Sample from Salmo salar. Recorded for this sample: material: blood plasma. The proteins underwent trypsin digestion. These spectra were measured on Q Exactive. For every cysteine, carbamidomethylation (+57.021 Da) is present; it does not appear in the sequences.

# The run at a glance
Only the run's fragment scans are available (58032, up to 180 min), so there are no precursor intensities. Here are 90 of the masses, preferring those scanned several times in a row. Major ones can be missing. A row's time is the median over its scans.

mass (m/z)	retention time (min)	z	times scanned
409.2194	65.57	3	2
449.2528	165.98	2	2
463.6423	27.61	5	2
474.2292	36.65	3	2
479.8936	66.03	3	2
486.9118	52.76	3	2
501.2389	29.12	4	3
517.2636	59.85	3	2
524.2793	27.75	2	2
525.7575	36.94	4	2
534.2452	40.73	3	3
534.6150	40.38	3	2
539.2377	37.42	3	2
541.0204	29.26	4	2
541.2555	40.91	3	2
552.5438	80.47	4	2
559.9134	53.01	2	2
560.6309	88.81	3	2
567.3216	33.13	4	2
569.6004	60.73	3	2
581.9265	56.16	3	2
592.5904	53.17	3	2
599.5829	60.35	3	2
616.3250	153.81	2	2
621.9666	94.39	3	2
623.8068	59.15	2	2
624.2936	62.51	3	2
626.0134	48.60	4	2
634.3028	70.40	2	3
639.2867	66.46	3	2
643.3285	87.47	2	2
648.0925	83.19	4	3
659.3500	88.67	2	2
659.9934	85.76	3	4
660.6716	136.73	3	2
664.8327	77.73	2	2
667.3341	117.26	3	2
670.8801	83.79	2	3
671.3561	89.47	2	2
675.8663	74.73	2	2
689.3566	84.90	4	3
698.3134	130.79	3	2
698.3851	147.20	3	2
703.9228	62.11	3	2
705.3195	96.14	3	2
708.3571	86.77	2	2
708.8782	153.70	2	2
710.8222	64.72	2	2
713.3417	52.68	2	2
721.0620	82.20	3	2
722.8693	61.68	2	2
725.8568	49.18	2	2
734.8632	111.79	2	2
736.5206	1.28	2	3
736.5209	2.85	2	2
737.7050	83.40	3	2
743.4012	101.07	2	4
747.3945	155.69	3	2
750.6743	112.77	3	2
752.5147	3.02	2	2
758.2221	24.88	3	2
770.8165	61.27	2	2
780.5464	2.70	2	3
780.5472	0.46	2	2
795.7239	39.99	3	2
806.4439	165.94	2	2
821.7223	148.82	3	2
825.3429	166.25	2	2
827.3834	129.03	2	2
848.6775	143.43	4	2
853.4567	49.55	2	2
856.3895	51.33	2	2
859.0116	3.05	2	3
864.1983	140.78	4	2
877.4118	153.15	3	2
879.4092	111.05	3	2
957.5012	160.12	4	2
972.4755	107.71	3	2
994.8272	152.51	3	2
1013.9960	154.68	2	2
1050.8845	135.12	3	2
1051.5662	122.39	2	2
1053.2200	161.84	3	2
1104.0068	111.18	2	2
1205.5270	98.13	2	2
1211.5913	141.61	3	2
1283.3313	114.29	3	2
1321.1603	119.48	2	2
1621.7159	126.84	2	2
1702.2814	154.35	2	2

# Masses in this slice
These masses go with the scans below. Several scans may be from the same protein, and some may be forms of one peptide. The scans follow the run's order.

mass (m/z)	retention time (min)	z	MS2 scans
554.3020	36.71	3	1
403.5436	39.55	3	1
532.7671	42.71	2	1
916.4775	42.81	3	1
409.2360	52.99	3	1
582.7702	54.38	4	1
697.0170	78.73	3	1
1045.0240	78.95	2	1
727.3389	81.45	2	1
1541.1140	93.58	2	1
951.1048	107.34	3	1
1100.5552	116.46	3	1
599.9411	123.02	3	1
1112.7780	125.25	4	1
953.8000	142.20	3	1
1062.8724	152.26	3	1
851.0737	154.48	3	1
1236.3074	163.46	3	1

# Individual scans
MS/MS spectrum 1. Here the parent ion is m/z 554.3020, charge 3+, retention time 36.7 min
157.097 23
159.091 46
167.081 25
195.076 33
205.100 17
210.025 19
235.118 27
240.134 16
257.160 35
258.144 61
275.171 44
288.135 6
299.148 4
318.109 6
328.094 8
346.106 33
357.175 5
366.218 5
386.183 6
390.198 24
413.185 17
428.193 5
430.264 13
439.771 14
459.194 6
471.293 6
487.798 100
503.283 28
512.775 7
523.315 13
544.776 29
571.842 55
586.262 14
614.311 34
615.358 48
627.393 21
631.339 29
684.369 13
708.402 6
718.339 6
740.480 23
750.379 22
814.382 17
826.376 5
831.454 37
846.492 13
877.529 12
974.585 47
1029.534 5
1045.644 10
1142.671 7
Ions assigned: 275.171 is y2, 471.293 is y4, 627.393 is y5, 740.480 is y6, 877.529 is y7, 974.585 is y8, 487.798 is y8++, 1045.644 is y9, 523.315 is y9++, 1142.671 is y10, 571.842 is y10++, 615.358 is y11++, 708.402 is y12++, 257.160 is y2-H2O, 258.144 is y2-NH3, 235.118 is int(PH), 288.135 is int(TW), 159.091 is W immonium
Putative IDs:
1. SGTWSPAPHIRPVQK - 0.99
From: C3/C5 convertase (LOC106602980, A0A1S3RH23)

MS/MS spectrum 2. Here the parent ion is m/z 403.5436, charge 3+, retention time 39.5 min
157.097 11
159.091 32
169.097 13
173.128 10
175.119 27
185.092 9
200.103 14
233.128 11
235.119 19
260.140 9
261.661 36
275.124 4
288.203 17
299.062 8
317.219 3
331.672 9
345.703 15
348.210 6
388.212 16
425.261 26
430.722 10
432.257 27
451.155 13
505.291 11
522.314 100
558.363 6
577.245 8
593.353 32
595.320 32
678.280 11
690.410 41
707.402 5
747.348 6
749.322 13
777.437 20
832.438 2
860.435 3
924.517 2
Against scan 1, this peptide measures about 452.28 Da lighter. Moved by the same mass, divided by the ion's charge: that scan's y5 to 175.119 (y1 here), y6 to 288.203 (y2 here), y7 to 425.261 (y3 here), y8 to 522.314 (y4 here), y8++ to 261.661 (y4++ here).
Ions assigned: 175.119 is y1, 288.203 is y2, 425.261 is y3, 522.314 is y4, 261.661 is y4++, 593.353 is y5, 690.410 is y6, 345.703 is y6++, 777.437 is y7, 505.291 is y4-NH3, 157.097 is int(SP-CO), 169.097 is int(PA), 185.092 is int(SP), 235.119 is int(PH), 159.091 is W immonium
Putative IDs:
1. SGTWSPAPHIR - 0.99
From: C3/C5 convertase (LOC106602980, A0A1S3RH23)

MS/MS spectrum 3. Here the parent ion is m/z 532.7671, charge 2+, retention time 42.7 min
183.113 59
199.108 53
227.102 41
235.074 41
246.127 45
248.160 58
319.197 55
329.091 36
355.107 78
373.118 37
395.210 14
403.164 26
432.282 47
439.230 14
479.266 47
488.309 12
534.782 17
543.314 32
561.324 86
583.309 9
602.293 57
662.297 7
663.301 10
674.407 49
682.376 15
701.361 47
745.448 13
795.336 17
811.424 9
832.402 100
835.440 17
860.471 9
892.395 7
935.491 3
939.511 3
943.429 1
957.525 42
Ions assigned: 248.160 is y2, 319.197 is y3, 432.282 is y4, 561.324 is y5, 674.407 is y6, 935.491 is y8, 543.314 is y5-H2O, 373.118 is b3-H2O, 403.164 is int(CIE)
Putative IDs:
1. ETCIELATK - 0.99
From: C3/C5 convertase (LOC106602980, A0A1S3RH23)
Probably co-isolated: SM(+15.99)MVYYTR (2+), giving 235.074 is b2, 439.230 is y3, 602.293 is y4, 701.361 is y5, 832.402 is y6

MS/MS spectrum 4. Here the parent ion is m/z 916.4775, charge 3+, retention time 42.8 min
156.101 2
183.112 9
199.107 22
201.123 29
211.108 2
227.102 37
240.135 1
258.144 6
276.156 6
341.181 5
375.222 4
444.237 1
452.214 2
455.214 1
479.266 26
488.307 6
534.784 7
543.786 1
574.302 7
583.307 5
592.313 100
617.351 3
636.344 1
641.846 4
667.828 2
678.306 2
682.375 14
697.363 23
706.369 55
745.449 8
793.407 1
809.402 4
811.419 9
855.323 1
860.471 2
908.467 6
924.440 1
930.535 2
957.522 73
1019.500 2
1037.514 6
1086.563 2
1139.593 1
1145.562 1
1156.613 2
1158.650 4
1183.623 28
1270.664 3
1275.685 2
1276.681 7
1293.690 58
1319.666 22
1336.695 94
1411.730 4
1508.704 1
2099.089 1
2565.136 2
Ions assigned: 583.307 is y10++, 1293.690 is y11, 1183.623 is y21++, 592.313 is b5, 706.369 is b6, 924.440 is b8, 1275.685 is y11-H2O, 1276.681 is y11-NH3, 574.302 is b5-H2O, 240.135 is int(GSL-H2O), 258.144 is int(GSL)
Putative IDs:
1. MFTVLNM(+15.99)ATSNLLKNKGSLQFEDK as its M+2 isotope - 0.30
2. none of these - 0.70
From: Cullin-5 (LOC106567583, A0A1S3LNM0), if the peptide is right

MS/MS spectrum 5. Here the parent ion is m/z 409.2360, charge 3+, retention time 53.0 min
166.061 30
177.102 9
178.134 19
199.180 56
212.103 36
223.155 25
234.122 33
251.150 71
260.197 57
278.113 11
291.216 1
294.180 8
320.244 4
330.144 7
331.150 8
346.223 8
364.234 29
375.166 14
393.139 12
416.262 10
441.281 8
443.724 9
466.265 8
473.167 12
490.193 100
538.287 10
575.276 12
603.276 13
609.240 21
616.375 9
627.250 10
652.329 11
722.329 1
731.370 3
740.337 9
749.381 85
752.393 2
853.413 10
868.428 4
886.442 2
Ions assigned: 260.197 is y2, 538.287 is y4, 652.329 is y5, 749.381 is y6, 886.442 is y7, 443.724 is y7++, 731.370 is y6-H2O, 868.428 is y7-H2O, 199.180 is a2, 364.234 is int(ILH), 375.166 is int(PNY), 393.139 is int(NYD), 490.193 is int(PNYD), 603.276 is int(PNYDI)
Putative IDs:
1. LILHPNYDIK - 0.99
From: C3/C5 convertase (LOC106602980, A0A1S3RH23)

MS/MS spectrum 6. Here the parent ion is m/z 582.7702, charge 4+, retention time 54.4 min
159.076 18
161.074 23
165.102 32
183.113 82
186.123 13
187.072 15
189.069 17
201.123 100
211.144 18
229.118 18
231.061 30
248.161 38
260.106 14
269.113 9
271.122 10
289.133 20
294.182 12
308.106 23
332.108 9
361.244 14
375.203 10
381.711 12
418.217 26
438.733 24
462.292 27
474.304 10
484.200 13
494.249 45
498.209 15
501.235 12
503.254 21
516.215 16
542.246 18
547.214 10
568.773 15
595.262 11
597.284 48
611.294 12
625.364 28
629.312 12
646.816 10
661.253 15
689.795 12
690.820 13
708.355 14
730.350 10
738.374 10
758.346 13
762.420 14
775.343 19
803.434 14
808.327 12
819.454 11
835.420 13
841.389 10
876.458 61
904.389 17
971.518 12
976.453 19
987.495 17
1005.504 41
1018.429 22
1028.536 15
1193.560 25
Ions assigned: 248.161 is y2, 361.244 is y3, 462.292 is y4, 762.420 is y6, 381.711 is y6++, 876.458 is y8, 438.733 is y8++, 1005.504 is y9, 503.254 is y9++, 568.773 is y10++, 1193.560 is y11, 597.284 is y11++, 646.816 is y12++, 229.118 is b2, 987.495 is y9-H2O, 494.249 is y9-H2O++, 775.343 is b6-H2O, 904.389 is b7-H2O, 1018.429 is b8-H2O, 201.123 is a2, 159.076 is int(EG-CO), 161.074 is int(GM-CO), 187.072 is int(EG), 189.069 is int(GM), 289.133 is int(CK), 308.106 is int(FC), 547.214 is int(CKEE)
Putative IDs:
1. EVFCKEENVGMEGGHYTLTK - 0.99
From: C3/C5 convertase (LOC106602980, A0A1S3RH23)

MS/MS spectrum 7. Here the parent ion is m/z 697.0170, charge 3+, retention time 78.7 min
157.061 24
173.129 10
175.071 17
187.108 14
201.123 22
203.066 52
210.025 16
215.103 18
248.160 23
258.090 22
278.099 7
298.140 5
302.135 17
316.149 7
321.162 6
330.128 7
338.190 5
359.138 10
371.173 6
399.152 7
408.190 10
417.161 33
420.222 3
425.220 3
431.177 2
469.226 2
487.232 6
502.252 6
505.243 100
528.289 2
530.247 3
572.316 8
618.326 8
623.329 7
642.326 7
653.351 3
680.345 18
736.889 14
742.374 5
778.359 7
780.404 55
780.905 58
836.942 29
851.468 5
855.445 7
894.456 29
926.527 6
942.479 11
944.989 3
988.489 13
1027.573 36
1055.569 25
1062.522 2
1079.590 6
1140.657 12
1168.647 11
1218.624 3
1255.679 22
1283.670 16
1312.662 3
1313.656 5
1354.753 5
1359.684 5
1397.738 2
Ions assigned: 248.160 is y2, 408.190 is y3, 505.243 is y4, 618.326 is y5, 778.359 is y6, 988.489 is y8, 623.329 is y10++, 1359.684 is y11, 680.345 is y11++, 736.889 is y12++, 780.404 is y13++, 836.942 is y14++, 894.456 is y15++, 203.066 is b2, 302.135 is b3, 417.161 is b4, 530.247 is b5, 487.232 is y4-H2O, 399.152 is b4-H2O, 175.071 is a2, 502.252 is a5, 173.129 is int(IS-CO), 187.108 is int(DV-CO), 201.123 is int(IS), 215.103 is int(DV), 258.090 is int(PC), 298.140 is int(DIS-H2O), 316.149 is int(DIS), 330.128 is int(DVD), 359.138 is int(PCT), 371.173 is int(PIC), 780.905 is y13++ isotope
Putative IDs:
1. SDVDISINTRPICIPCTK - 0.99
From: C3/C5 convertase (LOC106602980, A0A1S3RH23)

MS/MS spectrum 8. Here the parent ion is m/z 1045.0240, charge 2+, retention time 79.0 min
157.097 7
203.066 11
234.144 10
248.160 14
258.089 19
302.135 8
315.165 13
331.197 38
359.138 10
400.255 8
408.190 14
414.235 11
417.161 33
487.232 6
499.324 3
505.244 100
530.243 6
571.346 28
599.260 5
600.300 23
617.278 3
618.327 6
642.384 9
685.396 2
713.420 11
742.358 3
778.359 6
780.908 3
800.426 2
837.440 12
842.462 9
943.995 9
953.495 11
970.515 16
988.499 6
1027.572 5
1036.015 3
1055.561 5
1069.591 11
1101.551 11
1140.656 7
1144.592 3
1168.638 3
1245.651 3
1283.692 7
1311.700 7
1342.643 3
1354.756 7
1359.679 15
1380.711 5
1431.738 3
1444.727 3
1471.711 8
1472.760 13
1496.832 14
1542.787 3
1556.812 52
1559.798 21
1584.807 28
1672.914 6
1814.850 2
The same neutral mass as scan 7, in a different charge state and at about the same time. Recurring here: scan 7's b5, y2, y3, y4, y5, y6, y8 and y11.
Ions assigned: 248.160 is y2, 408.190 is y3, 505.244 is y4, 618.327 is y5, 778.359 is y6, 988.499 is y8, 1144.592 is y9, 1245.651 is y10, 1359.679 is y11, 1472.760 is y12, 1559.798 is y13, 943.995 is y16++, 203.066 is b2, 302.135 is b3, 417.161 is b4, 530.243 is b5, 617.278 is b6, 1101.551 is b10, 1311.700 is b12, 1471.711 is b13, 1584.807 is b14, 487.232 is y4-H2O, 1342.643 is y11-NH3, 1542.787 is y13-NH3, 599.260 is b6-H2O, 1283.692 is a12, 1556.812 is a14, 1036.015 is prec-H2O++, 258.089 is int(PC), 315.165 is int(SIN), 359.138 is int(PCT)
Putative IDs:
1. SDVDISINTRPICIPCTK - 0.99
From: C3/C5 convertase (LOC106602980, A0A1S3RH23)

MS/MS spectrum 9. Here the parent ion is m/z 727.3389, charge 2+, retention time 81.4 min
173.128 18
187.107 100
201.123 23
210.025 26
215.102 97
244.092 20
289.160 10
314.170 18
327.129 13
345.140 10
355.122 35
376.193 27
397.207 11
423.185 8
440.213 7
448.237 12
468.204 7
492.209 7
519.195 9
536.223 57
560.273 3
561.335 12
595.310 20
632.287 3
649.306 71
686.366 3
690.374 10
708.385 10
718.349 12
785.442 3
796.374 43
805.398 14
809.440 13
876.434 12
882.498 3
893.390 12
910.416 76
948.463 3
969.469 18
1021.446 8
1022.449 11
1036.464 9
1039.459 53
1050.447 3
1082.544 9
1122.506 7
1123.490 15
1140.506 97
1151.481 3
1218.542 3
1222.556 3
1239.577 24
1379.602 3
Ions assigned: 289.160 is y3, 376.193 is y4, 536.223 is y5, 649.306 is y6, 796.374 is y7, 910.416 is y8, 1039.459 is y9, 1140.506 is y10, 1239.577 is y11, 215.102 is b2, 314.170 is b3, 519.195 is y5-NH3, 893.390 is y8-NH3, 1021.446 is y9-H2O, 1122.506 is y10-H2O, 1123.490 is y10-NH3, 397.207 is b4-H2O, 187.107 is a2, 173.128 is int(VT-CO), 201.123 is int(VT), 244.092 is int(EN), 327.129 is int(TEN-H2O), 345.140 is int(TEN), 492.209 is int(TENF)
Putative IDs:
1. DVVTENFLCSGGR - 0.99
From: C3/C5 convertase (LOC106602980, A0A1S3RH23)

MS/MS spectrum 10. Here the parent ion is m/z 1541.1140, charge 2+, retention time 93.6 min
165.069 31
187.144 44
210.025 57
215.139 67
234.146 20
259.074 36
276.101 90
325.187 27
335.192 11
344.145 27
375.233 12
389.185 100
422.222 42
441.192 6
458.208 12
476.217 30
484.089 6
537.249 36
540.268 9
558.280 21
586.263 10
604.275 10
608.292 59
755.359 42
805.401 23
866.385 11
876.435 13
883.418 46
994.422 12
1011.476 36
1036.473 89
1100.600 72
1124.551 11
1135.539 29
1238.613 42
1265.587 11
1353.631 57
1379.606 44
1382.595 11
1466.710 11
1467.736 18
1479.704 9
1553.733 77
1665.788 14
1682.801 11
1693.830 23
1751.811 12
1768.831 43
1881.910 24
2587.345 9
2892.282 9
Ions assigned: -
Putative IDs: no peptide assigned

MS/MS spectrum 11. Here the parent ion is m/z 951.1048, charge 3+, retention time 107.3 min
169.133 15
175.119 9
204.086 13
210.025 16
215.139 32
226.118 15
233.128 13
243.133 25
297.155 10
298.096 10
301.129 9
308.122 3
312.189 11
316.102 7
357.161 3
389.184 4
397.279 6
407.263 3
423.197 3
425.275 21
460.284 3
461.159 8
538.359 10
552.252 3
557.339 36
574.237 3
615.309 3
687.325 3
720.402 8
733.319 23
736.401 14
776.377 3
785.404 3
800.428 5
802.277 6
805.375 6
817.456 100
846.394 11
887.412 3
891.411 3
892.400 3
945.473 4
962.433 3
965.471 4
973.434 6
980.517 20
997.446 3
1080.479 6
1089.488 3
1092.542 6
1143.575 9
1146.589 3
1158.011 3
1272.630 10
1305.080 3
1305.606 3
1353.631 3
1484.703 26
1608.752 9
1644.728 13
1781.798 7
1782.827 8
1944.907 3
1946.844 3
Ions assigned: 175.119 is y1, 460.284 is y4, 557.339 is y5, 720.402 is y6, 817.456 is y7, 980.517 is y8, 1143.575 is y9, 1272.630 is y10, 1484.703 is y12, 1644.728 is y13, 1781.798 is y14, 891.411 is y14++, 1305.080 is y21++, 243.133 is b2, 800.428 is y7-NH3, 215.139 is a2, 298.096 is int(HC), 301.129 is int(YH), 308.122 is int(YGS), 389.184 is int(GSML), 461.159 is int(YHC)
Putative IDs:
1. LEYGSMLIYHCPDEYYPYPALTR - 0.99
From: C3/C5 convertase (LOC106602980, A0A1S3RH23)

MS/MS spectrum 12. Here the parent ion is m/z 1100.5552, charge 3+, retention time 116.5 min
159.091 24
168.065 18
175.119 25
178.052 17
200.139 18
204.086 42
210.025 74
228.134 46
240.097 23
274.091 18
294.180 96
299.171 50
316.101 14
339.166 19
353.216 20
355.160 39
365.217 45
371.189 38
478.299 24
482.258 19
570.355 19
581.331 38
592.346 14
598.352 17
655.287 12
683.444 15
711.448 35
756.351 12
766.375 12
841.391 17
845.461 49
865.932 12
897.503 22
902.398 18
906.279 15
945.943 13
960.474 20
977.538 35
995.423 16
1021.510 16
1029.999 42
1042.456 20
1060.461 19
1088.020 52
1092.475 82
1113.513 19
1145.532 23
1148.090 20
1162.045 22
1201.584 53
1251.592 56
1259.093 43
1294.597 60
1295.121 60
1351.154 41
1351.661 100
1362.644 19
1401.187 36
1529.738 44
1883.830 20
Ions assigned: 294.180 is y2, 365.217 is y3, 478.299 is y4, 592.346 is y5, 353.216 is y6++, 977.538 is y9, 1088.020 is y19++, 1145.532 is y20++, 1295.121 is y23++, 1351.661 is y24++, 1401.187 is y25++, 1529.738 is y27++, 598.352 is b5, 711.448 is b6, 897.503 is b8, 1162.045 is b20++, 1021.510 is y18-H2O++, 482.258 is b4-NH3, 581.331 is b5-NH3, 683.444 is a6, 299.171 is int(NLA)
Putative IDs:
1. KLEQVLADLDDFSYGEREN(+0.98)VGTNLNLAFK - 0.40
2. KLEQVLADLDDFSYGERENVGTNLNLAFK as its M+1 isotope - 0.35
3. none of these - 0.25
From: C3/C5 convertase (LOC106602980, A0A1S3RH23), if the peptide is right

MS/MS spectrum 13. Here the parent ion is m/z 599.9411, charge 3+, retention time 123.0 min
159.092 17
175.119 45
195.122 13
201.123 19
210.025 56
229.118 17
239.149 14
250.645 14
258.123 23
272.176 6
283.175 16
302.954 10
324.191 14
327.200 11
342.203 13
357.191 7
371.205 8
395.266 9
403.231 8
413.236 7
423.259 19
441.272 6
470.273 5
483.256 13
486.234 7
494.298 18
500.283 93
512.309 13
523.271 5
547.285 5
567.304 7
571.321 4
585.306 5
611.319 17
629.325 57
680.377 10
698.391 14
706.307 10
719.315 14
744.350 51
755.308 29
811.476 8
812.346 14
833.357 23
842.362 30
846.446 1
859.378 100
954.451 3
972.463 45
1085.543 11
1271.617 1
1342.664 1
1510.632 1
Ions assigned: -
Putative IDs: not identified

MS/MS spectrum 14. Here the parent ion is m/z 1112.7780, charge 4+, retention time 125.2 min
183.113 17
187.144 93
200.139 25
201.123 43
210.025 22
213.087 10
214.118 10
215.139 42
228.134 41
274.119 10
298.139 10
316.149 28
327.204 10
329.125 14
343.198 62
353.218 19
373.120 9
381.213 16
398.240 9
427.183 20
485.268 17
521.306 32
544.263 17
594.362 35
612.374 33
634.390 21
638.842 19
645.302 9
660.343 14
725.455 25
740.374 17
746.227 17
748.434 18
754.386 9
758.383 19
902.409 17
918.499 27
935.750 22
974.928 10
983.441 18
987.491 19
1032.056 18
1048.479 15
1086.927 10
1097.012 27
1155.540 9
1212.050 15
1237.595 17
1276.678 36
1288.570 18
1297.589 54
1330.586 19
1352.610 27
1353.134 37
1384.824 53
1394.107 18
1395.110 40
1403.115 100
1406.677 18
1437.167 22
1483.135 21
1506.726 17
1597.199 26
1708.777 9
Ions assigned: 521.306 is y4, 634.390 is y5, 1276.678 is y10, 638.842 is y10++, 1506.726 is y12, 1708.777 is y14, 983.441 is y16++, 1097.012 is y18++, 1403.115 is y24++, 935.750 is y24+++, 1483.135 is y25++, 215.139 is b2, 343.198 is b3, 612.374 is b6, 725.455 is b7, 974.928 is y16-NH3++, 1288.570 is y22-NH3++, 1394.107 is y24-H2O++, 594.362 is b6-H2O, 187.144 is a2, 183.113 is int(IS-H2O), 200.139 is int(QV-CO), 201.123 is int(IS), 213.087 is int(PD), 214.118 is int(VN), 228.134 is int(QV), 274.119 is int(SW), 327.204 is int(VNL), 373.120 is int(CPD), 398.240 is int(IQVG)
Putative IDs:
1. TIQVGLISWGTVNLCPDGNNDVQQESDDDSRDFHINLFK as its M+1 isotope - 0.70
2. TIQVGLISWGTVN(+0.98)LCPDGNNDVQQESDDDSRDFHINLFK - 0.20
From: C3/C5 convertase (LOC106602980, A0A1S3RH23)

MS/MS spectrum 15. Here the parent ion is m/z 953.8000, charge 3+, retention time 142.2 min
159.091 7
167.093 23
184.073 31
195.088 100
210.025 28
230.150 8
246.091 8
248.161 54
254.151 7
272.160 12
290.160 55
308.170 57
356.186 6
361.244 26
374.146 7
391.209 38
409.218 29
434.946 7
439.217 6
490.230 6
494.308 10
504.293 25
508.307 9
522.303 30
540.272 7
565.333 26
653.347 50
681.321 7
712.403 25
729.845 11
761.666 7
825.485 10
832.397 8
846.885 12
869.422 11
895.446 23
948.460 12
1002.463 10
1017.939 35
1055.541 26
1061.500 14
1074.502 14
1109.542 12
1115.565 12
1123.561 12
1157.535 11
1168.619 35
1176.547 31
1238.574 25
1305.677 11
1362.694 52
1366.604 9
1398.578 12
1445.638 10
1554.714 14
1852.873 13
Ions assigned: 248.161 is y2, 361.244 is y3, 508.307 is y4, 565.333 is y5, 712.403 is y6, 825.485 is y7, 1055.541 is y9, 1168.619 is y10, 1305.677 is y11, 1362.694 is y12, 195.088 is b2, 308.170 is b3, 409.218 is b4, 522.303 is b5, 653.347 is b6, 895.446 is b8, 1123.561 is b10, 1238.574 is b11, 1554.714 is b14, 1017.939 is b18++, 1074.502 is b19++, 1176.547 is b21++, 230.150 is y2-H2O, 290.160 is b3-H2O, 391.209 is b4-H2O, 504.293 is b5-H2O, 439.217 is b8-H2O++, 167.093 is a2, 494.308 is a5, 246.091 is int(MN), 254.151 is int(GIT-H2O), 272.160 is int(GIT), 374.146 is int(MNQ)
Putative IDs:
1. HGITIMNQIDDCVGHLDDLFGFLTK - 0.99
From: Hemoglobin subunit alpha-4 (HBA4, C0H789) (or a close relative)

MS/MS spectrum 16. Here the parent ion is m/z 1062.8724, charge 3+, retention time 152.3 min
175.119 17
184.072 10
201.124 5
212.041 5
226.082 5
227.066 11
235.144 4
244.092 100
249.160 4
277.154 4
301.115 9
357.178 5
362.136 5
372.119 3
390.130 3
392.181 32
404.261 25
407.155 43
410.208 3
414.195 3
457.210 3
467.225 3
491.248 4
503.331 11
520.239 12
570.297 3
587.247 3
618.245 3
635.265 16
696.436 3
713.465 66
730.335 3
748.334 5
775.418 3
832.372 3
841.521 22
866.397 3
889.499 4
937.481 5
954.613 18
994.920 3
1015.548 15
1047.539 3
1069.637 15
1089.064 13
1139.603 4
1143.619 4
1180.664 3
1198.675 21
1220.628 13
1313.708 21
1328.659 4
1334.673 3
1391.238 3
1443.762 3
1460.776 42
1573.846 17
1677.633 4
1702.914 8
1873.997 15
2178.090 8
Ions assigned: 175.119 is y1, 404.261 is y3, 503.331 is y4, 713.465 is y6, 841.521 is y7, 954.613 is y8, 1069.637 is y9, 1198.675 is y10, 1313.708 is y11, 1460.776 is y12, 1573.846 is y13, 1702.914 is y14, 937.481 is y16++, 1089.064 is y19++, 244.092 is b2, 407.155 is b3, 520.239 is b4, 635.265 is b5, 696.436 is y6-NH3, 1180.664 is y10-H2O, 1443.762 is y12-NH3, 226.082 is b2-H2O, 227.066 is b2-NH3, 390.130 is b3-NH3, 618.245 is b5-NH3, 730.335 is b6-H2O, 201.124 is int(VT), 249.160 is int(YL-CO), 277.154 is int(YL), 301.115 is int(GNE), 357.178 is int(NEI), 392.181 is int(YLD), 410.208 is int(YVF), 414.195 is int(GNEI), 467.225 is int(YVFG), 491.248 is int(DIYV)
Putative IDs:
1. DQYLDIYVFGVGNEIFDEDIQPLVTKR - 0.99
From: C3/C5 convertase (LOC106602980, A0A1S3RH23)

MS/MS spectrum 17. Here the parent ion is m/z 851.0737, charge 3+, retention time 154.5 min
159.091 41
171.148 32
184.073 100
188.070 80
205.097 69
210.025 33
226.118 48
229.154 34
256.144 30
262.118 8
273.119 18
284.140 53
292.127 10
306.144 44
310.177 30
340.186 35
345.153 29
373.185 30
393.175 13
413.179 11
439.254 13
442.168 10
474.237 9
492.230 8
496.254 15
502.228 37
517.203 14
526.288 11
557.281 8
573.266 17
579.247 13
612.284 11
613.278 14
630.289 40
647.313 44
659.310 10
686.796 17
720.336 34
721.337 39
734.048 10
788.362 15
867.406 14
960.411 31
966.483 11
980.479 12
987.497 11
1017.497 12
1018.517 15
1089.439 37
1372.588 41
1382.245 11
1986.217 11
Ions assigned: 310.177 is y2, 496.254 is y3, 788.362 is y5, 960.411 is y7, 1372.588 is y10, 686.796 is y10++, 171.148 is a2, 373.185 is int(PQF), 413.179 is int(PWE), 502.228 is int(PQFE), 573.266 is int(PQFEA), 720.336 is int(PQFEAF), 159.091 is W immonium, 721.337 is int(PQFEAF) isotope
Putative IDs:
1. VVPQFEAFFLPWEGDEYWYK as its M+1 isotope - 0.90
From: Natterin-3 (LOC106580260, A0A1S3NMU0)

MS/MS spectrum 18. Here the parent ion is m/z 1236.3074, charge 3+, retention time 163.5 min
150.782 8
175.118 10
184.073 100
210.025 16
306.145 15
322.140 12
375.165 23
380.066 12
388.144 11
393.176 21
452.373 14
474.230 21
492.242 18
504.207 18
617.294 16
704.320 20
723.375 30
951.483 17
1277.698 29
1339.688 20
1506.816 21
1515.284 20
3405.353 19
Ions assigned: 175.118 is y1, 723.375 is y6, 951.483 is y8, 492.242 is b5, 474.230 is b5-H2O, 306.145 is int(SFA), 322.140 is int(SSF), 375.165 is int(PNY), 393.176 is int(SSFA), 504.207 is int(PNYE)
Putative IDs:
1. VSSFAVSPNYEILFFASDILEVVNIIDFSGEKR as its M+1 isotope - 0.45
2. VSSFAVSPN(+0.98)YEILFFASDILEVVNIIDFSGEKR - 0.10
3. none of these - 0.45
From: C3/C5 convertase (LOC106602980, A0A1S3RH23), if the peptide is right

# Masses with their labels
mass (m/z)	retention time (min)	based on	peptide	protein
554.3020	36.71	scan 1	SGTWSPAPHIRPVQK	C3/C5 convertase (A0A1S3RH23)
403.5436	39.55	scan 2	SGTWSPAPHIR	C3/C5 convertase (A0A1S3RH23)
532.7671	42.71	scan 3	ETCIELATK	C3/C5 convertase (A0A1S3RH23)
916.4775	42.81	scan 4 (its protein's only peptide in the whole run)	MFTVLNM(+15.99)ATSNLLKNKGSLQFEDK as its M+2 isotope (only a guess)	Cullin-5 (A0A1S3LNM0), if the peptide is right (rests on one peptide)
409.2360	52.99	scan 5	LILHPNYDIK	C3/C5 convertase (A0A1S3RH23)
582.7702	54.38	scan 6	EVFCKEENVGMEGGHYTLTK	C3/C5 convertase (A0A1S3RH23)
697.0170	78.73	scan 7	SDVDISINTRPICIPCTK	C3/C5 convertase (A0A1S3RH23)
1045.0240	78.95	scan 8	SDVDISINTRPICIPCTK	C3/C5 convertase (A0A1S3RH23)
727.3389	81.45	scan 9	DVVTENFLCSGGR	C3/C5 convertase (A0A1S3RH23)
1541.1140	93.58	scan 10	unlabelled	-
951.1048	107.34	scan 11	LEYGSMLIYHCPDEYYPYPALTR	C3/C5 convertase (A0A1S3RH23)
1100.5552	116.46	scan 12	KLEQVLADLDDFSYGEREN(+0.98)VGTNLNLAFK (only a guess)	C3/C5 convertase (A0A1S3RH23), if the peptide is right
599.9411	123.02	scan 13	unlabelled	-
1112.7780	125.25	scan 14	TIQVGLISWGTVNLCPDGNNDVQQESDDDSRDFHINLFK as its M+1 isotope (modification uncertain)	C3/C5 convertase (A0A1S3RH23)
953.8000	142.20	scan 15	HGITIMNQIDDCVGHLDDLFGFLTK	HBA4 (or a close relative)
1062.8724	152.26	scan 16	DQYLDIYVFGVGNEIFDEDIQPLVTKR	C3/C5 convertase (A0A1S3RH23)
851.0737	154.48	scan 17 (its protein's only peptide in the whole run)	VVPQFEAFFLPWEGDEYWYK as its M+1 isotope	Natterin-3 (A0A1S3NMU0) (rests on one peptide)
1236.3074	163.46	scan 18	VSSFAVSPNYEILFFASDILEVVNIIDFSGEKR as its M+1 isotope (only a guess)	C3/C5 convertase (A0A1S3RH23), if the peptide is right

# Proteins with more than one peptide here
- Scans 1, 2, 3, 5, 6, 7, 8, 9, 11, 14 and 16: 10 peptides of C3/C5 convertase (LOC106602980, A0A1S3RH23). These scans cover residues 27-46, 48-70, 75-89, 412-438, 547-556, 578-595, 653-661, 672-684 and 710-748 of its 772 residues. Scans 12 and 18 may belong here too.